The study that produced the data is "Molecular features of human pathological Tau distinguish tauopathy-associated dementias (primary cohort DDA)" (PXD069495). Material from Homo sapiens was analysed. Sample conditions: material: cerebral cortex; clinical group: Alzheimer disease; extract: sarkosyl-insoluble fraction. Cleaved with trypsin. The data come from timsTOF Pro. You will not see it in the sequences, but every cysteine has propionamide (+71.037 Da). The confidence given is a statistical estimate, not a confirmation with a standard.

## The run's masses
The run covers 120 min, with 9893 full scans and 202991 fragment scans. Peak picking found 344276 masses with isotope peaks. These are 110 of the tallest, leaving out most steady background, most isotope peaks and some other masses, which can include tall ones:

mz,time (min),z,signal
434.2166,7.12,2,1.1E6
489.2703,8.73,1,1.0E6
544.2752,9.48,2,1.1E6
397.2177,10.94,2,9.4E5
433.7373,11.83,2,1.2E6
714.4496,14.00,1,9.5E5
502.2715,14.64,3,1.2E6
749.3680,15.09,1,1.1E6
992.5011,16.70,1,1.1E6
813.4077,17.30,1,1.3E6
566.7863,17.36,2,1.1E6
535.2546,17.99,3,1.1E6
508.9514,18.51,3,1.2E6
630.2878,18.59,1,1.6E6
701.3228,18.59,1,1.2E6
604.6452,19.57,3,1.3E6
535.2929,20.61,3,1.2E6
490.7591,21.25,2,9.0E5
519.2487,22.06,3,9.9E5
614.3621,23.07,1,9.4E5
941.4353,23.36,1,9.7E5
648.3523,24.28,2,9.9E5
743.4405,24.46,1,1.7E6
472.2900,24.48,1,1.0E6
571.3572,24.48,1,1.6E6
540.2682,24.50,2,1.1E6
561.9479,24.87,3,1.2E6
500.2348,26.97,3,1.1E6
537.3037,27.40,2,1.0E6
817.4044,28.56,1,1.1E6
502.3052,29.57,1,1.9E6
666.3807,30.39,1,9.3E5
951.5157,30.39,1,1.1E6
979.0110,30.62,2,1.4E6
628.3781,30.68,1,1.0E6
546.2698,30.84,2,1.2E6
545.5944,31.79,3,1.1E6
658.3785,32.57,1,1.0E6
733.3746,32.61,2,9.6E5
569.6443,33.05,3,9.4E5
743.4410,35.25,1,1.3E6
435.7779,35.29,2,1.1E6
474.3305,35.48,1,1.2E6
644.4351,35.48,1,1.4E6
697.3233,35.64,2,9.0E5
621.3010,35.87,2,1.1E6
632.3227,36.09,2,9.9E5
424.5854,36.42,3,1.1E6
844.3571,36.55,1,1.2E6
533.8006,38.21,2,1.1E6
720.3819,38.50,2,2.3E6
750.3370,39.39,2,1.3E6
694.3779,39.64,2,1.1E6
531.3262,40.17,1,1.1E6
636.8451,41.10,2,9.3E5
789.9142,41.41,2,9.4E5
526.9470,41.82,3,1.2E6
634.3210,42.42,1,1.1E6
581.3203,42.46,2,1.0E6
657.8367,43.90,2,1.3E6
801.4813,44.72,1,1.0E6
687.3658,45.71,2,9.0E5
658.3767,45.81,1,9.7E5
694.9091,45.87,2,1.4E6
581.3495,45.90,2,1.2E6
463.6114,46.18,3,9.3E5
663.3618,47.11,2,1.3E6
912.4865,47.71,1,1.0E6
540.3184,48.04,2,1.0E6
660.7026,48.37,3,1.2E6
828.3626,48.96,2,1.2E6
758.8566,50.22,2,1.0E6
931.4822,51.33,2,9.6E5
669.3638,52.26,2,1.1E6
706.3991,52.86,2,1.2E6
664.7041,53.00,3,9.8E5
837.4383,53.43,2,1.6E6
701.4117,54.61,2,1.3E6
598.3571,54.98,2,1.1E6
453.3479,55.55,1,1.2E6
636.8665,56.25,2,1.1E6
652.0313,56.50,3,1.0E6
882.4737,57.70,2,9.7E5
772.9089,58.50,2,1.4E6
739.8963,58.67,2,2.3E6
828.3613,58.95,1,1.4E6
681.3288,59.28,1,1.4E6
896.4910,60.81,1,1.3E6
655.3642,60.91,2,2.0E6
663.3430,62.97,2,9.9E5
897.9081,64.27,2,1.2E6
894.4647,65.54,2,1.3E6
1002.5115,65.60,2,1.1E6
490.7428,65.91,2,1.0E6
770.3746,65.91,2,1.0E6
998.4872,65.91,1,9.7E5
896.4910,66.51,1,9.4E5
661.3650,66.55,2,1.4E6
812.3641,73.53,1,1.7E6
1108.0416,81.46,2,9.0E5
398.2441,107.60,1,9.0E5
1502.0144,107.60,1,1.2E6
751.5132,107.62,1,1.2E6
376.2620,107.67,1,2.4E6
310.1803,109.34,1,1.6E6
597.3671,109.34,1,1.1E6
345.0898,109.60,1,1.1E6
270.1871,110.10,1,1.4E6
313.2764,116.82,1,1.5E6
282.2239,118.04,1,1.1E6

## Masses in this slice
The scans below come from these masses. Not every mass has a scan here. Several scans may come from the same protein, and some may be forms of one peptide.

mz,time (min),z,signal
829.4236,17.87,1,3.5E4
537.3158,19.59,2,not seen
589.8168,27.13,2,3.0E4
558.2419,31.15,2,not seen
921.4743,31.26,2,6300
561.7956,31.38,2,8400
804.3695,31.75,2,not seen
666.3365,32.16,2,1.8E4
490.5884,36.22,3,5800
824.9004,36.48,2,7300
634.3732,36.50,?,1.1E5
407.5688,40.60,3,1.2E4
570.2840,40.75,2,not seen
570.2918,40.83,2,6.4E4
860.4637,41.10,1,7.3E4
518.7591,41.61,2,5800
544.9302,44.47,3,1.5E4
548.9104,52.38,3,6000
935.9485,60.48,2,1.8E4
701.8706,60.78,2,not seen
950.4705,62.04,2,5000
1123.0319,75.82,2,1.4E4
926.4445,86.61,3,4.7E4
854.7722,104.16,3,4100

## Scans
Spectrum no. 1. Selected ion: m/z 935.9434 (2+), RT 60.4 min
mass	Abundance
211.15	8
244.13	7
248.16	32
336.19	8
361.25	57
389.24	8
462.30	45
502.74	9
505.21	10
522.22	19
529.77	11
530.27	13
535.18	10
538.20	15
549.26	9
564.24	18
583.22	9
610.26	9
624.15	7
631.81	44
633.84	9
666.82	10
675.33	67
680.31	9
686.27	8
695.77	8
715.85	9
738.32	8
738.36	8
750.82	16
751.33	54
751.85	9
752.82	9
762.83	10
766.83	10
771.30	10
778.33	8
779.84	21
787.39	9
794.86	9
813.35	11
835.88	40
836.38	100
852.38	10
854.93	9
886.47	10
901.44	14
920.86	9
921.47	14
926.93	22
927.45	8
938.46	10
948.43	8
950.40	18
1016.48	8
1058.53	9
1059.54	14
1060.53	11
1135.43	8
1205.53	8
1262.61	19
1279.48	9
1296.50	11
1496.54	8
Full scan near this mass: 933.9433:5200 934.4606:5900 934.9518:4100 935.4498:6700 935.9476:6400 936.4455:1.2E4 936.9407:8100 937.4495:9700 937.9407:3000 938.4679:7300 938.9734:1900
Ions assigned: none
Interpretation: no reliable match

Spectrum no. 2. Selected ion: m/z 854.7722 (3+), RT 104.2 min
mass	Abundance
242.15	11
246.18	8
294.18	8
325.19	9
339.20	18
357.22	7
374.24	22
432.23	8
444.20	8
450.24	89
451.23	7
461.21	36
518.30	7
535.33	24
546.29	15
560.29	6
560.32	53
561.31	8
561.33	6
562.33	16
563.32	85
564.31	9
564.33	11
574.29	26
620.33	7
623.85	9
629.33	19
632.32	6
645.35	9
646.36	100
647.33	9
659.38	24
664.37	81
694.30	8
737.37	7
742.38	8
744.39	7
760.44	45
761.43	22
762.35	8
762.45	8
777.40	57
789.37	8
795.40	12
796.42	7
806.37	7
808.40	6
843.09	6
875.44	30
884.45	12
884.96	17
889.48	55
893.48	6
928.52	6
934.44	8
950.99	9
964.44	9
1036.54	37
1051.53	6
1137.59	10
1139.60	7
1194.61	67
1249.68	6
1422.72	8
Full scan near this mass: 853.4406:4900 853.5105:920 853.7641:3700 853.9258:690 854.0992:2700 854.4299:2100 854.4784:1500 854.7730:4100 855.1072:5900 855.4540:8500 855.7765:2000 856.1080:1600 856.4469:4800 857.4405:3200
Ions assigned: 246.18 y2; 294.18 a3; 339.20 int. PIQ; 357.22 y3-NH3; 374.24 y3; 432.23 b4-H2O; 450.24 b4; 546.29 b5-NH3; 560.29 y9-H2O++; 560.32 y4; 563.32 b5; 574.29 int. PFTDI; 645.35 y11-H2O++; 646.36 b6-H2O; 647.33 b6-NH3; 659.38 y5; 664.37 b6; 760.44 y6; 777.40 b7-H2O; 795.40 b7; 884.45 y15++; 889.48 y7; 1036.54 y8; 1137.59 y9; 1194.61 y10; 1422.72 y12
Interpretation: (-17.03)-QPIQITMPFTDIGTFETVWQVK
P(correct): 99%
From: CB1 cannabinoid receptor-interacting protein 1 (CNRIP1, Q96F85)

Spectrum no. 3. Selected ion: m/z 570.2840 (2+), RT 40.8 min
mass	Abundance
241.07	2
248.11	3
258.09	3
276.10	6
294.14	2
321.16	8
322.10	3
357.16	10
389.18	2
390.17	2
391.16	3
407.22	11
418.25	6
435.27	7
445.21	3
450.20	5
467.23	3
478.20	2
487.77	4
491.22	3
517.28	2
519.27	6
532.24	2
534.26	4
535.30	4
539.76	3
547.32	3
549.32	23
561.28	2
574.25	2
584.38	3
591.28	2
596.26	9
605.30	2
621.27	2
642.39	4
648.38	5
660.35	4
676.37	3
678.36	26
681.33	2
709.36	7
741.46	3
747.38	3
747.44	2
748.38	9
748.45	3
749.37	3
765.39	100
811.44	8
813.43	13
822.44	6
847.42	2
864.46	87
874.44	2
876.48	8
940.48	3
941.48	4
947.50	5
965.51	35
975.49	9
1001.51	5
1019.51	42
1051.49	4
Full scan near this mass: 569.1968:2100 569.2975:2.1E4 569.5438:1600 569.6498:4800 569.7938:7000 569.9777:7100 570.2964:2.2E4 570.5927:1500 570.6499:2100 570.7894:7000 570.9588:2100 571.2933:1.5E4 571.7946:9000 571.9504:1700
Ions assigned: 248.11 a2; 258.09 b2-H2O; 276.10 b2; 357.16 b3-H2O; 391.16 int. ENF; 418.25 y3-NH3; 435.27 y3; 549.32 y4; 561.28 precursor-H2O++; 660.35 y5-H2O; 678.36 y5; 747.38 y6-H2O; 765.39 y6; 864.46 y7; 947.50 y8-H2O; 965.51 y8
Interpretation: CTVSENFLR
P(correct): 99%
From: Neuronal membrane glycoprotein M6-a (GPM6A, P51674)

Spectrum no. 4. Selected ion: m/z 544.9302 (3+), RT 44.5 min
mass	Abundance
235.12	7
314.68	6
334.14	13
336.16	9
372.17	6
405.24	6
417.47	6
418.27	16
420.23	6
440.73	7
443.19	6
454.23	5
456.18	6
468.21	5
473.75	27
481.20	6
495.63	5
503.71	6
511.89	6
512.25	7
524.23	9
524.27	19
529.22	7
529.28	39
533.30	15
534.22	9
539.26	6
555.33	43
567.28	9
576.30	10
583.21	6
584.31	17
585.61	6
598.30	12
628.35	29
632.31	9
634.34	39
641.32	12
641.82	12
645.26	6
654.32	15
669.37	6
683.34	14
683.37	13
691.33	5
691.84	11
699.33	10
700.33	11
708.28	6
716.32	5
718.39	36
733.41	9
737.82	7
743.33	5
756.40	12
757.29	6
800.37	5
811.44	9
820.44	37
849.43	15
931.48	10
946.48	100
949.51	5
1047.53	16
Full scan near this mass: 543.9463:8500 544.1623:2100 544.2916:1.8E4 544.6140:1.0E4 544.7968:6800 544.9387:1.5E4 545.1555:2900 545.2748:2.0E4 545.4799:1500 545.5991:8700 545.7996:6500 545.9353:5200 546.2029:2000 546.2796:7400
Ions assigned: 334.14 b3-H2O; 336.16 int. TSF; 372.17 int. YHA; 418.27 y4; 473.75 y8++; 524.27 y9++; 555.33 y5; 632.31 y11-H2O++; 641.32 y11++; 641.82 y11++ M+1; 683.34 y12-NH3++; 691.84 y12++; 699.33 int. PMYHAV; 718.39 y6; 849.43 y7; 946.48 y8; 1047.53 y9
Interpretation: YSTSFTPMYHAVTK
P(correct): 99%
From: Glutathione reductase, mitochondrial (GSR, P00390)

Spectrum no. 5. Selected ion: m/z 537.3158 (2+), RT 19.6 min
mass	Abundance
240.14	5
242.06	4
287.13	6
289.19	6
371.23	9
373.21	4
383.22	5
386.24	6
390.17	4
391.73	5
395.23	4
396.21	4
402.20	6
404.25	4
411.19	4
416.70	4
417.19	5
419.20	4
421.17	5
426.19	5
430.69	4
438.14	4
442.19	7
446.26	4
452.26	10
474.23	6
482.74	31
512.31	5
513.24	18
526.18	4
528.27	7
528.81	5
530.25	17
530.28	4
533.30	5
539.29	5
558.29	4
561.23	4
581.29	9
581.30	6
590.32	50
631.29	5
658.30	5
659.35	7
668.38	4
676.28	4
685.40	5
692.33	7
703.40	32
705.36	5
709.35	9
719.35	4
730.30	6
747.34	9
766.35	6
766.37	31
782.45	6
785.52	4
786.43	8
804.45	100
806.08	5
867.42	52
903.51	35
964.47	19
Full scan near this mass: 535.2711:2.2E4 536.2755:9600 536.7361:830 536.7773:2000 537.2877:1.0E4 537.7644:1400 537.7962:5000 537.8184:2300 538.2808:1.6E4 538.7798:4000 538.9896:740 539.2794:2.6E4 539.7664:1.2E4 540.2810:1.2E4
Ions assigned: 371.23 b4; 386.24 y3-H2O; 404.25 y3; 452.26 y8++; 528.81 precursor-NH3++; 533.30 y4; 590.32 y5; 703.40 y6; 786.43 y7-H2O; 804.45 y7; 903.51 y8
Interpretation: GIVTIGEEKK
P(correct): 99%
From: Neuronal membrane glycoprotein M6-a (GPM6A, P51674)

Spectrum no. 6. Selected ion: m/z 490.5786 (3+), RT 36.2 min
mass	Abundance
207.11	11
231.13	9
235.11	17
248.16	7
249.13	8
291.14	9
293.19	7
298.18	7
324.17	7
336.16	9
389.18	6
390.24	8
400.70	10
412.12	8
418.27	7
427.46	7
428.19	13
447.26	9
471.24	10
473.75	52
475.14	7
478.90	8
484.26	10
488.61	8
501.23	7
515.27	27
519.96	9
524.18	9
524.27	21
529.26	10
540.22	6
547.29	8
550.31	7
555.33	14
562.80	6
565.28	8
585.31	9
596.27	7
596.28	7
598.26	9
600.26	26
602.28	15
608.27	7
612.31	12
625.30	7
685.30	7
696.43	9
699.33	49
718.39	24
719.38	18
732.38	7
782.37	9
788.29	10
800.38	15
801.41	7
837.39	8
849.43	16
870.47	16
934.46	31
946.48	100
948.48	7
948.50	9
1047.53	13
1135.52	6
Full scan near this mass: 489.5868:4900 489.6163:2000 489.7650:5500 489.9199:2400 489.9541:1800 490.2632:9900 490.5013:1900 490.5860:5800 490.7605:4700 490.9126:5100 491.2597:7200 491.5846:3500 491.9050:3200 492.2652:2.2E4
Relative to scan 4, this peptide measures about 163.05 Da lighter. The peaks in common include that scan's y4, y6, y7, y8, y8++, y9 and y9++.
Ions assigned: 231.13 y2-NH3; 248.16 y2; 336.16 int. TSF; 418.27 y4; 473.75 y8++; 515.27 y9-H2O++; 524.27 y9++; 600.26 int. PMYHA; 699.33 int. PMYHAV; 718.39 y6; 849.43 y7; 946.48 y8; 1047.53 y9
Interpretation: STSFTPMYHAVTK
P(correct): 99%
From: Glutathione reductase, mitochondrial (GSR, P00390)

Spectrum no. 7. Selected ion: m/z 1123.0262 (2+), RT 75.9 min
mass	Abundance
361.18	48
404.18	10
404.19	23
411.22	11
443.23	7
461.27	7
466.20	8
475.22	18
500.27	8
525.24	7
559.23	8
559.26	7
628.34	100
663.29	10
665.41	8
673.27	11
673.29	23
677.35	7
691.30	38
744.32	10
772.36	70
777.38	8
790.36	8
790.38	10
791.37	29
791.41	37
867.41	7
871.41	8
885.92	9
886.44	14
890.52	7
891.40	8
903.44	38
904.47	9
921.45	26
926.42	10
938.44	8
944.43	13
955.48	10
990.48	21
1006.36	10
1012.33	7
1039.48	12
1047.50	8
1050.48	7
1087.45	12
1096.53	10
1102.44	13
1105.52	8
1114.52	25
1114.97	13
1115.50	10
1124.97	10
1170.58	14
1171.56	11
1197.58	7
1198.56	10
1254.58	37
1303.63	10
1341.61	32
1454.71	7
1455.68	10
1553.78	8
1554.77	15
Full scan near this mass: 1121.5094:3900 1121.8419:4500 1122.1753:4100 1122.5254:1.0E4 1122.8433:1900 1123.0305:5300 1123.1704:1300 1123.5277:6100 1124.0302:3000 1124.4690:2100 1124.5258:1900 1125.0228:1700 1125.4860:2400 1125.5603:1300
Ions assigned: none
Interpretation: not identified

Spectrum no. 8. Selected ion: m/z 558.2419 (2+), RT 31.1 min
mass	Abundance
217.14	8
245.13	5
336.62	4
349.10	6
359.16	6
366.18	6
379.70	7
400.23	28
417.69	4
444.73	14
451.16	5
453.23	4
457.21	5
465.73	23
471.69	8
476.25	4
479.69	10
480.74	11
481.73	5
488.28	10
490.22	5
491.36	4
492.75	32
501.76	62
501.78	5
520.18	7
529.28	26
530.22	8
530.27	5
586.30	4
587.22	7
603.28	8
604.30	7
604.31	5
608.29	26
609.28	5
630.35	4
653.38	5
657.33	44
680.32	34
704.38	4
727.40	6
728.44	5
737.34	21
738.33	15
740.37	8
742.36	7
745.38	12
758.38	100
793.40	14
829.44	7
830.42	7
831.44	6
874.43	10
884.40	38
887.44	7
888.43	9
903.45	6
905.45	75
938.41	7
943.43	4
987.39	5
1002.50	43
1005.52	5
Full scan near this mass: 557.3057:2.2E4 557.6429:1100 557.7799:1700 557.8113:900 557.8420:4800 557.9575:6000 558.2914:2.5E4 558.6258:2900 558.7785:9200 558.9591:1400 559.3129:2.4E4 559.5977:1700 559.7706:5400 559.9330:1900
Ions assigned: 608.29 y4; 737.34 y5; 884.40 y6
Interpretation: GCFECCIK
P(correct): 90%
From: Neuronal membrane glycoprotein M6-a (GPM6A, P51674) (or a close relative)

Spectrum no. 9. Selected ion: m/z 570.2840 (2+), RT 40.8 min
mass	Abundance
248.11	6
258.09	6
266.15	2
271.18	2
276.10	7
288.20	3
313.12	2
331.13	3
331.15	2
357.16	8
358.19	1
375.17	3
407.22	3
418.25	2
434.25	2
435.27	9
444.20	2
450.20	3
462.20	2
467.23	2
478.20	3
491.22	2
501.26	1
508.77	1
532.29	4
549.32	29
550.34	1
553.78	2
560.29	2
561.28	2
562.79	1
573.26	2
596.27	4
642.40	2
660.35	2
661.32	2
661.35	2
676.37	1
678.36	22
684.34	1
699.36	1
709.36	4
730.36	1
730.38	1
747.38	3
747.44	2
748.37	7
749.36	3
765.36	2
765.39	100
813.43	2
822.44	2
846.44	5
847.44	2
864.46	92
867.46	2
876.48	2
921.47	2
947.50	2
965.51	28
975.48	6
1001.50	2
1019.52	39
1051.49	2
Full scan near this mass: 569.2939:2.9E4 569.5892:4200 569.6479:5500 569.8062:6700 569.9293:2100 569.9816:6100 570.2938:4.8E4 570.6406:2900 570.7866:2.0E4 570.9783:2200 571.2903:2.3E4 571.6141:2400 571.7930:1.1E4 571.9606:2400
The same precursor as scan 3 and at about the same time. Recurring here: scan 3's b2, y3, y4, y5, y6, y7 and y8.
Ions assigned: 248.11 a2; 258.09 b2-H2O; 271.18 y2-NH3; 276.10 b2; 288.20 y2; 331.13 int. SEN; 357.16 b3-H2O; 375.17 b3; 418.25 y3-NH3; 435.27 y3; 444.20 b4-H2O; 462.20 b4; 532.29 y4-NH3; 549.32 y4; 561.28 precursor-H2O++; 660.35 y5-H2O; 678.36 y5; 747.38 y6-H2O; 748.37 y6-NH3; 765.39 y6; 846.44 y7-H2O; 847.44 y7-NH3; 864.46 y7; 947.50 y8-H2O; 965.51 y8
Interpretation: CTVSENFLR
P(correct): 99%
From: Neuronal membrane glycoprotein M6-a (GPM6A, P51674)

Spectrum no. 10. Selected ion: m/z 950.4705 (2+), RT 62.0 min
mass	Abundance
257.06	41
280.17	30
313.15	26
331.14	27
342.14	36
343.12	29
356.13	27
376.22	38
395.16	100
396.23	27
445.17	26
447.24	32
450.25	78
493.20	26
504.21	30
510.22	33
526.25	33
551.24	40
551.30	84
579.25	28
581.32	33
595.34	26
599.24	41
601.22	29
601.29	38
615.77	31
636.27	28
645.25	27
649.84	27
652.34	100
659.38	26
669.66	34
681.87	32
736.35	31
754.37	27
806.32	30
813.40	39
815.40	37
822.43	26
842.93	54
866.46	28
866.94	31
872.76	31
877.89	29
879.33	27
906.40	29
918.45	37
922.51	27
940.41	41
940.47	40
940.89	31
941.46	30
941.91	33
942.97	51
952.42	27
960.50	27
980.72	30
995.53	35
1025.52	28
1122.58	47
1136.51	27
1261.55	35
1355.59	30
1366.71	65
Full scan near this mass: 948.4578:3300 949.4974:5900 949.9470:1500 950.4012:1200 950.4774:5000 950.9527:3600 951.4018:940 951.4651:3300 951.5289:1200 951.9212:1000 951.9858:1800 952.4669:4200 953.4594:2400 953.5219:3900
Ions assigned: 342.14 b4-H2O; 343.12 b4-NH3; 450.25 y3; 551.30 y4; 652.34 y5; 842.93 y15++; 906.40 b9; 941.46 precursor-H2O++; 1122.58 y9; 1366.71 y11
Interpretation: SQSGSSPFQQTLTTFQR
P(correct): 90%
From: Protein tweety homolog 2 (TTYH2, Q9BSA4)

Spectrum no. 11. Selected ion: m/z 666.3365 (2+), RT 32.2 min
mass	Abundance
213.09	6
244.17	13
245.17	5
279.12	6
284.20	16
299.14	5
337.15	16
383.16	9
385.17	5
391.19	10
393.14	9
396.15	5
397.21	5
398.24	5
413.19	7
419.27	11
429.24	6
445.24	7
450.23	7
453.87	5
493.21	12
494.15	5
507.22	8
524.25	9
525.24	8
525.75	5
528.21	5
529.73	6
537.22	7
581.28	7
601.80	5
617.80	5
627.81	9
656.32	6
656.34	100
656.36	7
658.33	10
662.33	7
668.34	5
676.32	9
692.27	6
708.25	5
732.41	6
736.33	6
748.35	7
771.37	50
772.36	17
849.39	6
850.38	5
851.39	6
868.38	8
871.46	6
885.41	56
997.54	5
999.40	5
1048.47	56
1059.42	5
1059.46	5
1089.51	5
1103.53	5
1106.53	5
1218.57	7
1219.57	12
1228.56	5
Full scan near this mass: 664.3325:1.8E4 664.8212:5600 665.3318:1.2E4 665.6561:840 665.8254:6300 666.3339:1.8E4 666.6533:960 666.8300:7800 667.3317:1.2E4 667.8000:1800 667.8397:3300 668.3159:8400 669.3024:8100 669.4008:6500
Ions assigned: 213.09 int. DP; 244.17 y2; 284.20 b3; 391.19 int. LYN; 393.14 int. YND; 429.24 b4-H2O; 445.24 y4; 581.28 y10++; 656.34 y6; 658.33 b6-H2O; 676.32 b6; 771.37 y7; 868.38 y8-NH3; 885.41 y8; 1048.47 y9; 1218.57 y11
Interpretation: LGLYNDPNSNPK
P(correct): 99%
From: Electrogenic aspartate/glutamate antiporter SLC25A12, mitochondrial (SLC25A12, O75746)

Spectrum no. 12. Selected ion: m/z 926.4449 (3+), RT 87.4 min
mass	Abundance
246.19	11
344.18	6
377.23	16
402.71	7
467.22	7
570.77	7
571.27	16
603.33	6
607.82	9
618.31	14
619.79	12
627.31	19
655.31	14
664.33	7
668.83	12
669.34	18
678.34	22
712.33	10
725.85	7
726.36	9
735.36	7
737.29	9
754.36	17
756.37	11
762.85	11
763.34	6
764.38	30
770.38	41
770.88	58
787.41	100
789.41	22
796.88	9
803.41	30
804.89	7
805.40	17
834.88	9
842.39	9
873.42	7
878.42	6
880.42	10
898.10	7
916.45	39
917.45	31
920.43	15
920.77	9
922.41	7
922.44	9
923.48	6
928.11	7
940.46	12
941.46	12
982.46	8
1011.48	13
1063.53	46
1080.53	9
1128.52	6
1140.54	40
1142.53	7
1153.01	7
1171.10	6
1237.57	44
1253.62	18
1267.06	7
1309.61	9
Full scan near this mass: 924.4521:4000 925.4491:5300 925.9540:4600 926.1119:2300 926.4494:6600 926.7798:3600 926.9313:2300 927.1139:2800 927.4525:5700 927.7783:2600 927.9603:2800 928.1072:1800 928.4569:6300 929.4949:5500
Ions assigned: none
Interpretation: unassigned

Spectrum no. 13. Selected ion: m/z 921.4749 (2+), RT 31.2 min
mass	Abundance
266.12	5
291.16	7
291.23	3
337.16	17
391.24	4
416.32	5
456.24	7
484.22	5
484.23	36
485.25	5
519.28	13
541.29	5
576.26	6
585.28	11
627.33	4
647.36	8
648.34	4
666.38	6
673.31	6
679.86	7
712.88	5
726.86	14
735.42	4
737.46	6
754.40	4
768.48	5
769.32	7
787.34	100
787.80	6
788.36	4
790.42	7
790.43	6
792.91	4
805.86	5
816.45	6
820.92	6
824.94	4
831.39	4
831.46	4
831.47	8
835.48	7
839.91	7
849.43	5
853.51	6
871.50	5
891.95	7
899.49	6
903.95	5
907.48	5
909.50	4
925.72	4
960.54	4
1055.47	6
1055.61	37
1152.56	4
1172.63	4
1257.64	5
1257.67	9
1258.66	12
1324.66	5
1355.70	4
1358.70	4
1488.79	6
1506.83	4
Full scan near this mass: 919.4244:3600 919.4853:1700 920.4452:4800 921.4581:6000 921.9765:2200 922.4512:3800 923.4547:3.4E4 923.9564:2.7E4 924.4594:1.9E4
Ions assigned: 266.12 b3; 291.16 y3; 337.16 b4; 456.24 a5; 484.23 b5; 519.28 y5; 585.28 b6; 666.38 int. PKPTIE; 679.86 y13++; 726.86 b14++; 769.32 b8-H2O; 787.34 b8; 839.91 b17-NH3++; 1055.61 y10; 1257.67 y12; 1258.66 y12 M+1; 1358.70 y13
Interpretation: GHAAFTSDPKPTIEVSGK
P(correct): 90%
From: Glutathione reductase, mitochondrial (GSR, P00390)

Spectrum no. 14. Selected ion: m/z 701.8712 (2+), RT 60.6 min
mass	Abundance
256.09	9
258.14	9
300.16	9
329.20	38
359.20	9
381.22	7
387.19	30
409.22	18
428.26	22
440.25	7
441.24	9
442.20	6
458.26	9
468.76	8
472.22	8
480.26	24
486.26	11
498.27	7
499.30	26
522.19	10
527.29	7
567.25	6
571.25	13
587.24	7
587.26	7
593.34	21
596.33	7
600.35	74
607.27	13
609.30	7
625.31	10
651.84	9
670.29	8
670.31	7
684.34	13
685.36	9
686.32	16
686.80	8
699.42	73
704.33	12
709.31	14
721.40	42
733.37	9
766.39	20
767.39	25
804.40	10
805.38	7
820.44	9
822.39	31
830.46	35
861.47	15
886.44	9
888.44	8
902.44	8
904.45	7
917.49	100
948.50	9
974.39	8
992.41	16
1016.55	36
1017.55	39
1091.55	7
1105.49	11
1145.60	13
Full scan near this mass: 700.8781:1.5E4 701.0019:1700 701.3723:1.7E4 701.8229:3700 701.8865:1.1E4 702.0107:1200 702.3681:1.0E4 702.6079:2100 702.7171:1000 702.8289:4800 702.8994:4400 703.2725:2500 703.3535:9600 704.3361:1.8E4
Ions assigned: 258.14 b3; 300.16 int. GLE; 329.20 y3; 387.19 b4; 428.26 y4; 458.26 a5; 486.26 b5; 499.30 y5; 600.35 y6; 686.32 b7-H2O; 699.42 y7; 704.33 b7; 830.46 y8; 886.44 b9-H2O; 904.45 b9; 917.49 y9; 1016.55 y10; 1017.55 y10 M+1; 1145.60 y11
Interpretation: SGLEVSMVTAVPGR
P(correct): 99%
From: Glutathione reductase, mitochondrial (GSR, P00390)

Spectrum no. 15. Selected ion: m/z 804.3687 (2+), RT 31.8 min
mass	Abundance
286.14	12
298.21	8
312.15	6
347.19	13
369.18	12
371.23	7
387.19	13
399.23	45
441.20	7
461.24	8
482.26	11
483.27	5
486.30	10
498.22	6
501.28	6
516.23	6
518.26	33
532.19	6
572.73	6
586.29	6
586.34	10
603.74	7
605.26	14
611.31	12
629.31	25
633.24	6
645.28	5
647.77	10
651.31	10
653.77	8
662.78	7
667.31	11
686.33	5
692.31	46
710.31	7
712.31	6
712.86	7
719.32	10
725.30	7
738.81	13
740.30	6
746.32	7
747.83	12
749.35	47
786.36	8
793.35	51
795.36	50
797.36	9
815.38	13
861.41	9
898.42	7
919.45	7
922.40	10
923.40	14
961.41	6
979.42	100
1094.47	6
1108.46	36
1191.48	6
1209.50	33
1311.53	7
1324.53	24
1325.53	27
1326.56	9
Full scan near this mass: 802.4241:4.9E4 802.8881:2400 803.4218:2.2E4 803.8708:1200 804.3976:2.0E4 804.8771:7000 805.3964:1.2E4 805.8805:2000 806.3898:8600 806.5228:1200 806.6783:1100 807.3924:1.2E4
Ions assigned: 286.14 int. GLD; 347.19 y3; 371.23 a4; 387.19 int. GLDT; 399.23 b4; 461.24 y4; 482.26 b5-H2O; 518.26 y5; 605.26 y11++; 611.31 b6-H2O; 629.31 b6; 653.77 y12-H2O++; 662.78 y12++; 686.33 b7; 692.31 y6; 710.31 y13-H2O++; 719.32 y13++; 738.81 y14-H2O++; 747.83 y14++; 793.35 y7; 795.36 precursor-H2O++; 797.36 b8-H2O; 815.38 b8; 898.42 b9-H2O; 922.40 y8; 961.41 y9-H2O; 979.42 y9; 1108.46 y10; 1191.48 y11-H2O; 1209.50 y11; 1324.53 y12; 1325.53 y12 M+1
Interpretation: IGLDTEGETCGNAEK
P(correct): 99%
From: Uroporphyrinogen-III synthase (Mgu, P10746)

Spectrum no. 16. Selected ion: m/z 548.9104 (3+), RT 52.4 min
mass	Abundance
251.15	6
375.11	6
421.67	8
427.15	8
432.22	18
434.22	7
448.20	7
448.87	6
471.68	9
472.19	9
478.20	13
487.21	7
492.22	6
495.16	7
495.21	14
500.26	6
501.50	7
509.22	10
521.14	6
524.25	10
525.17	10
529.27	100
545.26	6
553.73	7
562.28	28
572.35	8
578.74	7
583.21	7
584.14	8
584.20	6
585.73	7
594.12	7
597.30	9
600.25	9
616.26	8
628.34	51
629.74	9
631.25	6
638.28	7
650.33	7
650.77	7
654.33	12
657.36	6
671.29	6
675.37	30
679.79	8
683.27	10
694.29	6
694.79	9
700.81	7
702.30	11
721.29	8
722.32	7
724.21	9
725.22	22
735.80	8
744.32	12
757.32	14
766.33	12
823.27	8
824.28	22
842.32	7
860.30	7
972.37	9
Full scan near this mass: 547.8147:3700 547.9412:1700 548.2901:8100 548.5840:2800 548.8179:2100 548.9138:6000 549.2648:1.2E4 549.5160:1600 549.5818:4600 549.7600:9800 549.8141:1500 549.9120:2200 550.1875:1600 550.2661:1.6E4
Ions assigned: 434.22 y4; 545.26 y5-NH3; 562.28 y5; 657.36 y6-H2O; 675.37 y6; 724.21 b6; 757.32 y13-H2O++; 766.33 y13++; 823.27 b7
Interpretation: LEQGENVFLQATDK + an iron(III) ion in place of three protons (+52.911 Da) (site open)
P(correct): 40%
Lower-ranked matches: anything else (prob. 60%)
From: Complement C1q subcomponent subunit B (C1QB, P02746), if the peptide is right

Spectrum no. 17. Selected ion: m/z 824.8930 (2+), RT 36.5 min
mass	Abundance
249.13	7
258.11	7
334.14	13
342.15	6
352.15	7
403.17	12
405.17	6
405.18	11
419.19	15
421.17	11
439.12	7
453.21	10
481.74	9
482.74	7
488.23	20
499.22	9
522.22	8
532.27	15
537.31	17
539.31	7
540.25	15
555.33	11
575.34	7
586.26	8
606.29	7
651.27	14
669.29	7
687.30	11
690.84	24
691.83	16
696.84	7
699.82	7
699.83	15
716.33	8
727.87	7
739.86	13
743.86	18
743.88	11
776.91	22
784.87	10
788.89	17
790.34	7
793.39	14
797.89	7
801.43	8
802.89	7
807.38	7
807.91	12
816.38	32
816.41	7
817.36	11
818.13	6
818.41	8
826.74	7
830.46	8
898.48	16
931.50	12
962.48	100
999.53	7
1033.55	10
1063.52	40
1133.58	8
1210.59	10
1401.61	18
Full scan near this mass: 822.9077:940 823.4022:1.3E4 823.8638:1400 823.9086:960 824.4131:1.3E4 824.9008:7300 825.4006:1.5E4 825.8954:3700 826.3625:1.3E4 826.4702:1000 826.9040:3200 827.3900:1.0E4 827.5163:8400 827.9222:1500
Relative to scan 4, the neutral mass is about 16.00 Da heavier. The peaks in common include scan 4's y5. Moved by the same mass, divided by the ion's charge: that scan's y8 to 962.48, y8++ to 481.74, y9 to 1063.52, y9++ to 532.27, y12++ to 699.83.
Ions assigned: 334.14 b3-H2O; 352.15 b3; 421.17 b4-H2O; 481.74 y8++; 532.27 y9++; 537.31 y5-H2O; 555.33 y5; 669.29 b6-H2O; 687.30 b6; 690.84 y12-H2O++; 699.83 y12++; 801.43 y7-CH4SO; 816.38 precursor-NH3++; 898.48 y8-CH4SO; 962.48 y8; 999.53 y9-CH4SO; 1063.52 y9; 1210.59 y10; 1401.61 b12
Interpretation: YSTSFTPM(+15.99)YHAVTK
P(correct): 80%
Lower-ranked matches: YSTSFTP(+15.99)MYHAVTK (prob. 15%)
From: Glutathione reductase, mitochondrial (GSR, P00390)

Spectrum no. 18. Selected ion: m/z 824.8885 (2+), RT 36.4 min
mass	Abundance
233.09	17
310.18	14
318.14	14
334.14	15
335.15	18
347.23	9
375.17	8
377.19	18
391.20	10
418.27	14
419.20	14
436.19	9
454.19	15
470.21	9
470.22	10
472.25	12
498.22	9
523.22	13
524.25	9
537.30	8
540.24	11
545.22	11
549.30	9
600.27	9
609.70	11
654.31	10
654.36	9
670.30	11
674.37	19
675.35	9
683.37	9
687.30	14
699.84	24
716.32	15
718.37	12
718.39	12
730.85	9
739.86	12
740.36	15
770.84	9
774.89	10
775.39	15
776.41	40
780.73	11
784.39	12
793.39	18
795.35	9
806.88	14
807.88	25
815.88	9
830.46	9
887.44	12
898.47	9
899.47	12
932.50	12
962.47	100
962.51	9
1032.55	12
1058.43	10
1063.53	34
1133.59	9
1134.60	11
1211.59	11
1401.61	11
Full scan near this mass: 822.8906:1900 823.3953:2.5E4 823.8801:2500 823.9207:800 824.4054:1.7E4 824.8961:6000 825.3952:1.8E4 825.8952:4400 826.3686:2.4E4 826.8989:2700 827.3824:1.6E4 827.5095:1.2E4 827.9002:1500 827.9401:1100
Relative to scan 4, this peptide measures about 15.99 Da heavier. Recurring here: that scan's y4 and y6. Shifted by that mass, divided by the ion's charge: that scan's y8 to 962.47, y9 to 1063.53, y12++ to 699.84.
Ions assigned: 233.09 b2-H2O; 334.14 b3-H2O; 347.23 y3; 418.27 y4; 545.22 int. PM(+15.99)YH; 687.30 b6; 699.84 y12++; 718.39 y6; 815.88 precursor-H2O++; 962.47 y8; 1063.53 y9; 1401.61 b12
Interpretation: YSTSFTPM(+15.99)YHAVTK
P(correct): 80%
Lower-ranked matches: YSTSFTP(+15.99)MYHAVTK (prob. 15%)
From: Glutathione reductase, mitochondrial (GSR, P00390)

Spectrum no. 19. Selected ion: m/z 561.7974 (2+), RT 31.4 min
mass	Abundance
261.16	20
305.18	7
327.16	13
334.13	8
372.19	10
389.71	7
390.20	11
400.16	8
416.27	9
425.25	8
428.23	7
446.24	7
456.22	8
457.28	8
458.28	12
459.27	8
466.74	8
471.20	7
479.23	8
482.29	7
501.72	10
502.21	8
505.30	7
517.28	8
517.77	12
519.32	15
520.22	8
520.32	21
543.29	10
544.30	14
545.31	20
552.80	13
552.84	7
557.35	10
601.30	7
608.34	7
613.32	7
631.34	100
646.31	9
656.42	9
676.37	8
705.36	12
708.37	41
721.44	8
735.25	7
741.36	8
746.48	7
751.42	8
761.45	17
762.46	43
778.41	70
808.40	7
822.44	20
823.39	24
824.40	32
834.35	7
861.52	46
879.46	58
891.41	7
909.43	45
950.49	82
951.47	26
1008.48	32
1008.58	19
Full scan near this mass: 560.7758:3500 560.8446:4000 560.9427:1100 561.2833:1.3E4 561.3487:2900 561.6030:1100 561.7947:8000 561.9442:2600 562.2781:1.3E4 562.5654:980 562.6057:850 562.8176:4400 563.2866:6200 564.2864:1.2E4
Ions assigned: 261.16 y2; 327.16 b4-H2O; 372.19 y3-H2O; 389.71 y7++; 390.20 y3; 466.74 y9-H2O++; 517.28 y10-H2O++; 517.77 y10-NH3++; 552.80 precursor-H2O++; 631.34 y6; 778.41 y7; 879.46 y8; 950.49 y9
Interpretation: ATATFAGIENK
P(correct): 99%
From: Electrogenic aspartate/glutamate antiporter SLC25A12, mitochondrial (SLC25A12, O75746)

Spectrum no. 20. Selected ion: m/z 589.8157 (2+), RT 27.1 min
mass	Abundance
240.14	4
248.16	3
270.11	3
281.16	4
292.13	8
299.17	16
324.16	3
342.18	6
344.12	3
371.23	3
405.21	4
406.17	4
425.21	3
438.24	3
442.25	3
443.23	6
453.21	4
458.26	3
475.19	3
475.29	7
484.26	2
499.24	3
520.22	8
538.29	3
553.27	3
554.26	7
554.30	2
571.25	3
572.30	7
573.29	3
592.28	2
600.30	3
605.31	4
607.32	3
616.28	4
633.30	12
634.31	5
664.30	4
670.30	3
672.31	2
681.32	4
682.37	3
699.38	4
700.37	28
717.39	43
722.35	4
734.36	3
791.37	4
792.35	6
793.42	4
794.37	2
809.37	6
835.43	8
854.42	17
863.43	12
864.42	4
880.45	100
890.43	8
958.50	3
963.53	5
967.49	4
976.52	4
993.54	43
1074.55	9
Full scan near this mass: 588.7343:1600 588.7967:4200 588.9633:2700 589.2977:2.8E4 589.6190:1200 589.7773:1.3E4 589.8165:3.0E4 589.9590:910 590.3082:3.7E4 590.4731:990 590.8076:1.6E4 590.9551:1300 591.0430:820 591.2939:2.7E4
Ions assigned: 248.16 y2; 281.16 b3-H2O; 292.13 int. YQ; 299.17 b3; 342.18 int. NNL; 405.21 int. IYQ; 406.17 int. YQN; 443.23 int. NNLT; 458.26 y4-NH3; 475.29 y4; 520.22 int. YQNN; 572.30 y5-NH3; 699.38 y6-H2O; 700.37 y6-NH3; 717.39 y6; 863.43 y7-NH3; 880.45 y7; 976.52 y8-NH3; 993.54 y8
Interpretation: NAIYQNNLTK
P(correct): 99%
From: Glutathione reductase, mitochondrial (GSR, P00390)

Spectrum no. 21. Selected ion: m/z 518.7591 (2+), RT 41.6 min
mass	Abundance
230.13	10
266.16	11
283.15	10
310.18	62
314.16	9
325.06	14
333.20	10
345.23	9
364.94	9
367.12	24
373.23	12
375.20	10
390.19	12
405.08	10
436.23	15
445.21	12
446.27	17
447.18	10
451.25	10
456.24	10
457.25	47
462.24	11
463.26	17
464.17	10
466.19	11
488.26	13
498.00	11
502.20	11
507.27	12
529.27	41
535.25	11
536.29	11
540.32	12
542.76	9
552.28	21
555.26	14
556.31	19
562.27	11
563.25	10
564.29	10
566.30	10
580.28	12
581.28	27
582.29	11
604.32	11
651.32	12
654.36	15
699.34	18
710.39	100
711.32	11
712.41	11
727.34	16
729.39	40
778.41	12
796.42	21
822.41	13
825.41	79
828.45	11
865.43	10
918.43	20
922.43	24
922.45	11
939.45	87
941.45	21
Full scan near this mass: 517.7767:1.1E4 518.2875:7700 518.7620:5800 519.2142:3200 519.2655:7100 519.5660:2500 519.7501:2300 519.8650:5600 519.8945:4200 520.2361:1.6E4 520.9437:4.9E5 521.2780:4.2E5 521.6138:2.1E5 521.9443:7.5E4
Ions assigned: 310.18 y2; 367.12 b4-NH3; 457.25 y3; 464.17 b5-NH3; 556.31 y4; 562.27 b6-H2O; 563.25 b6-NH3; 580.28 b6; 699.34 a7; 710.39 y6; 727.34 b7; 825.41 y7; 922.43 y8-NH3; 939.45 y8
Interpretation: PNDGPVFYK
P(correct): 99%
From: CB1 cannabinoid receptor-interacting protein 1 (CNRIP1, Q96F85)

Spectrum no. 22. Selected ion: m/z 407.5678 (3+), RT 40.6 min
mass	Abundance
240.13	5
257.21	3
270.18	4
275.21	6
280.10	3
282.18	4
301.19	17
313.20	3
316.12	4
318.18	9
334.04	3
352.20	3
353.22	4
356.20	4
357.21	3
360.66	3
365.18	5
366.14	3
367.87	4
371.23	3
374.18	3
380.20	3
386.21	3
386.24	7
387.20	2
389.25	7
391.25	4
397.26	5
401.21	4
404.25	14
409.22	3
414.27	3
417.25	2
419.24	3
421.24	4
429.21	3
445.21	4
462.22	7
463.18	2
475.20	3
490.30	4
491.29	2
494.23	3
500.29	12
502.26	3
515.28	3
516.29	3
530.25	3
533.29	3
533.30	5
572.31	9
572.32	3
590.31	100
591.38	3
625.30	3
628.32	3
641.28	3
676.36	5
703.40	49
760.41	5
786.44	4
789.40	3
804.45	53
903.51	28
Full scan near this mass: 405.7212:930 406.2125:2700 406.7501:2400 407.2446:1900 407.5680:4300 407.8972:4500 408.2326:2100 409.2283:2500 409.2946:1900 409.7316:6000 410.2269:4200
Compared with scan 5, this peptide measures about 147.06 Da heavier. Recurring here: that scan's y3, y4, y5, y6, y7 and y8.
Ions assigned: 270.18 int. GIV; 275.21 y2; 318.18 b3; 352.20 y6++; 371.23 int. GIVT; 386.24 y3-H2O; 389.25 a4; 401.21 int. TIGE; 404.25 y3; 417.25 b4; 500.29 b5-H2O; 515.28 y4-H2O; 533.29 y4; 572.31 y5-H2O; 590.31 y5; 703.40 y6; 786.44 y7-H2O; 804.45 y7; 903.51 y8
Interpretation: FGIVTIGEEKK
P(correct): 99%
From: Neuronal membrane glycoprotein M6-a (GPM6A, P51674)

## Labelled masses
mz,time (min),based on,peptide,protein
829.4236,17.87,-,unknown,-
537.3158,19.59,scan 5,GIVTIGEEKK,GPM6A
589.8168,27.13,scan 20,NAIYQNNLTK,GSR
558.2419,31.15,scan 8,GCFECCIK,GPM6A (or a close relative)
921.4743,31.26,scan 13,GHAAFTSDPKPTIEVSGK,GSR
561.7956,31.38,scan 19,ATATFAGIENK,SLC25A12
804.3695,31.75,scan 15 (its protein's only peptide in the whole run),IGLDTEGETCGNAEK,Mgu (rests on one peptide)
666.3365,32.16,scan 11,LGLYNDPNSNPK,SLC25A12
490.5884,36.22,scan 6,STSFTPMYHAVTK,GSR
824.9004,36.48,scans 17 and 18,YSTSFTPM(+15.99)YHAVTK (site uncertain),GSR
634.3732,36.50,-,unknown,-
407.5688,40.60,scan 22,FGIVTIGEEKK,GPM6A
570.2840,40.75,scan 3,CTVSENFLR,GPM6A
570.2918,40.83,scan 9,CTVSENFLR,GPM6A
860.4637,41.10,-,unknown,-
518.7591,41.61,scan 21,PNDGPVFYK,CNRIP1
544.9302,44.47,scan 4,YSTSFTPMYHAVTK,GSR
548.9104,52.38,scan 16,LEQGENVFLQATDK + an iron(III) ion in place of three protons (+52.911 Da) (site open) (only a guess),"C1QB, if the peptide is right"
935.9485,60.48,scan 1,unknown,-
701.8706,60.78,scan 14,SGLEVSMVTAVPGR,GSR
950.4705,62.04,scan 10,SQSGSSPFQQTLTTFQR,TTYH2
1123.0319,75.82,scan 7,unknown,-
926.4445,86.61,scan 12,unknown,-
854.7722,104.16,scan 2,(-17.03)-QPIQITMPFTDIGTFETVWQVK,CNRIP1

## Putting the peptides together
- Scans 2 and 21: 2 peptides of CB1 cannabinoid receptor-interacting protein 1 (CNRIP1, Q96F85). These scans cover residues 18-26 and 103-124 of its 164 residues.
- Scans 3, 5, 8, 9 and 22: 4 peptides of Neuronal membrane glycoprotein M6-a (GPM6A, P51674). These scans cover residues 13-20, 180-190 and 192-200 of its 278 residues. 1 of the peptides could also come from a close relative.
- Scans 4, 6, 13, 14, 17, 18 and 20: 5 peptides of Glutathione reductase, mitochondrial (GSR, P00390). These scans cover residues 155-164, 172-189, 303-316 and 443-456 of its 522 residues.
- Scans 11 and 19: 2 peptides of Electrogenic aspartate/glutamate antiporter SLC25A12, mitochondrial (SLC25A12, O75746). These scans cover residues 44-55 and 642-652 of its 678 residues.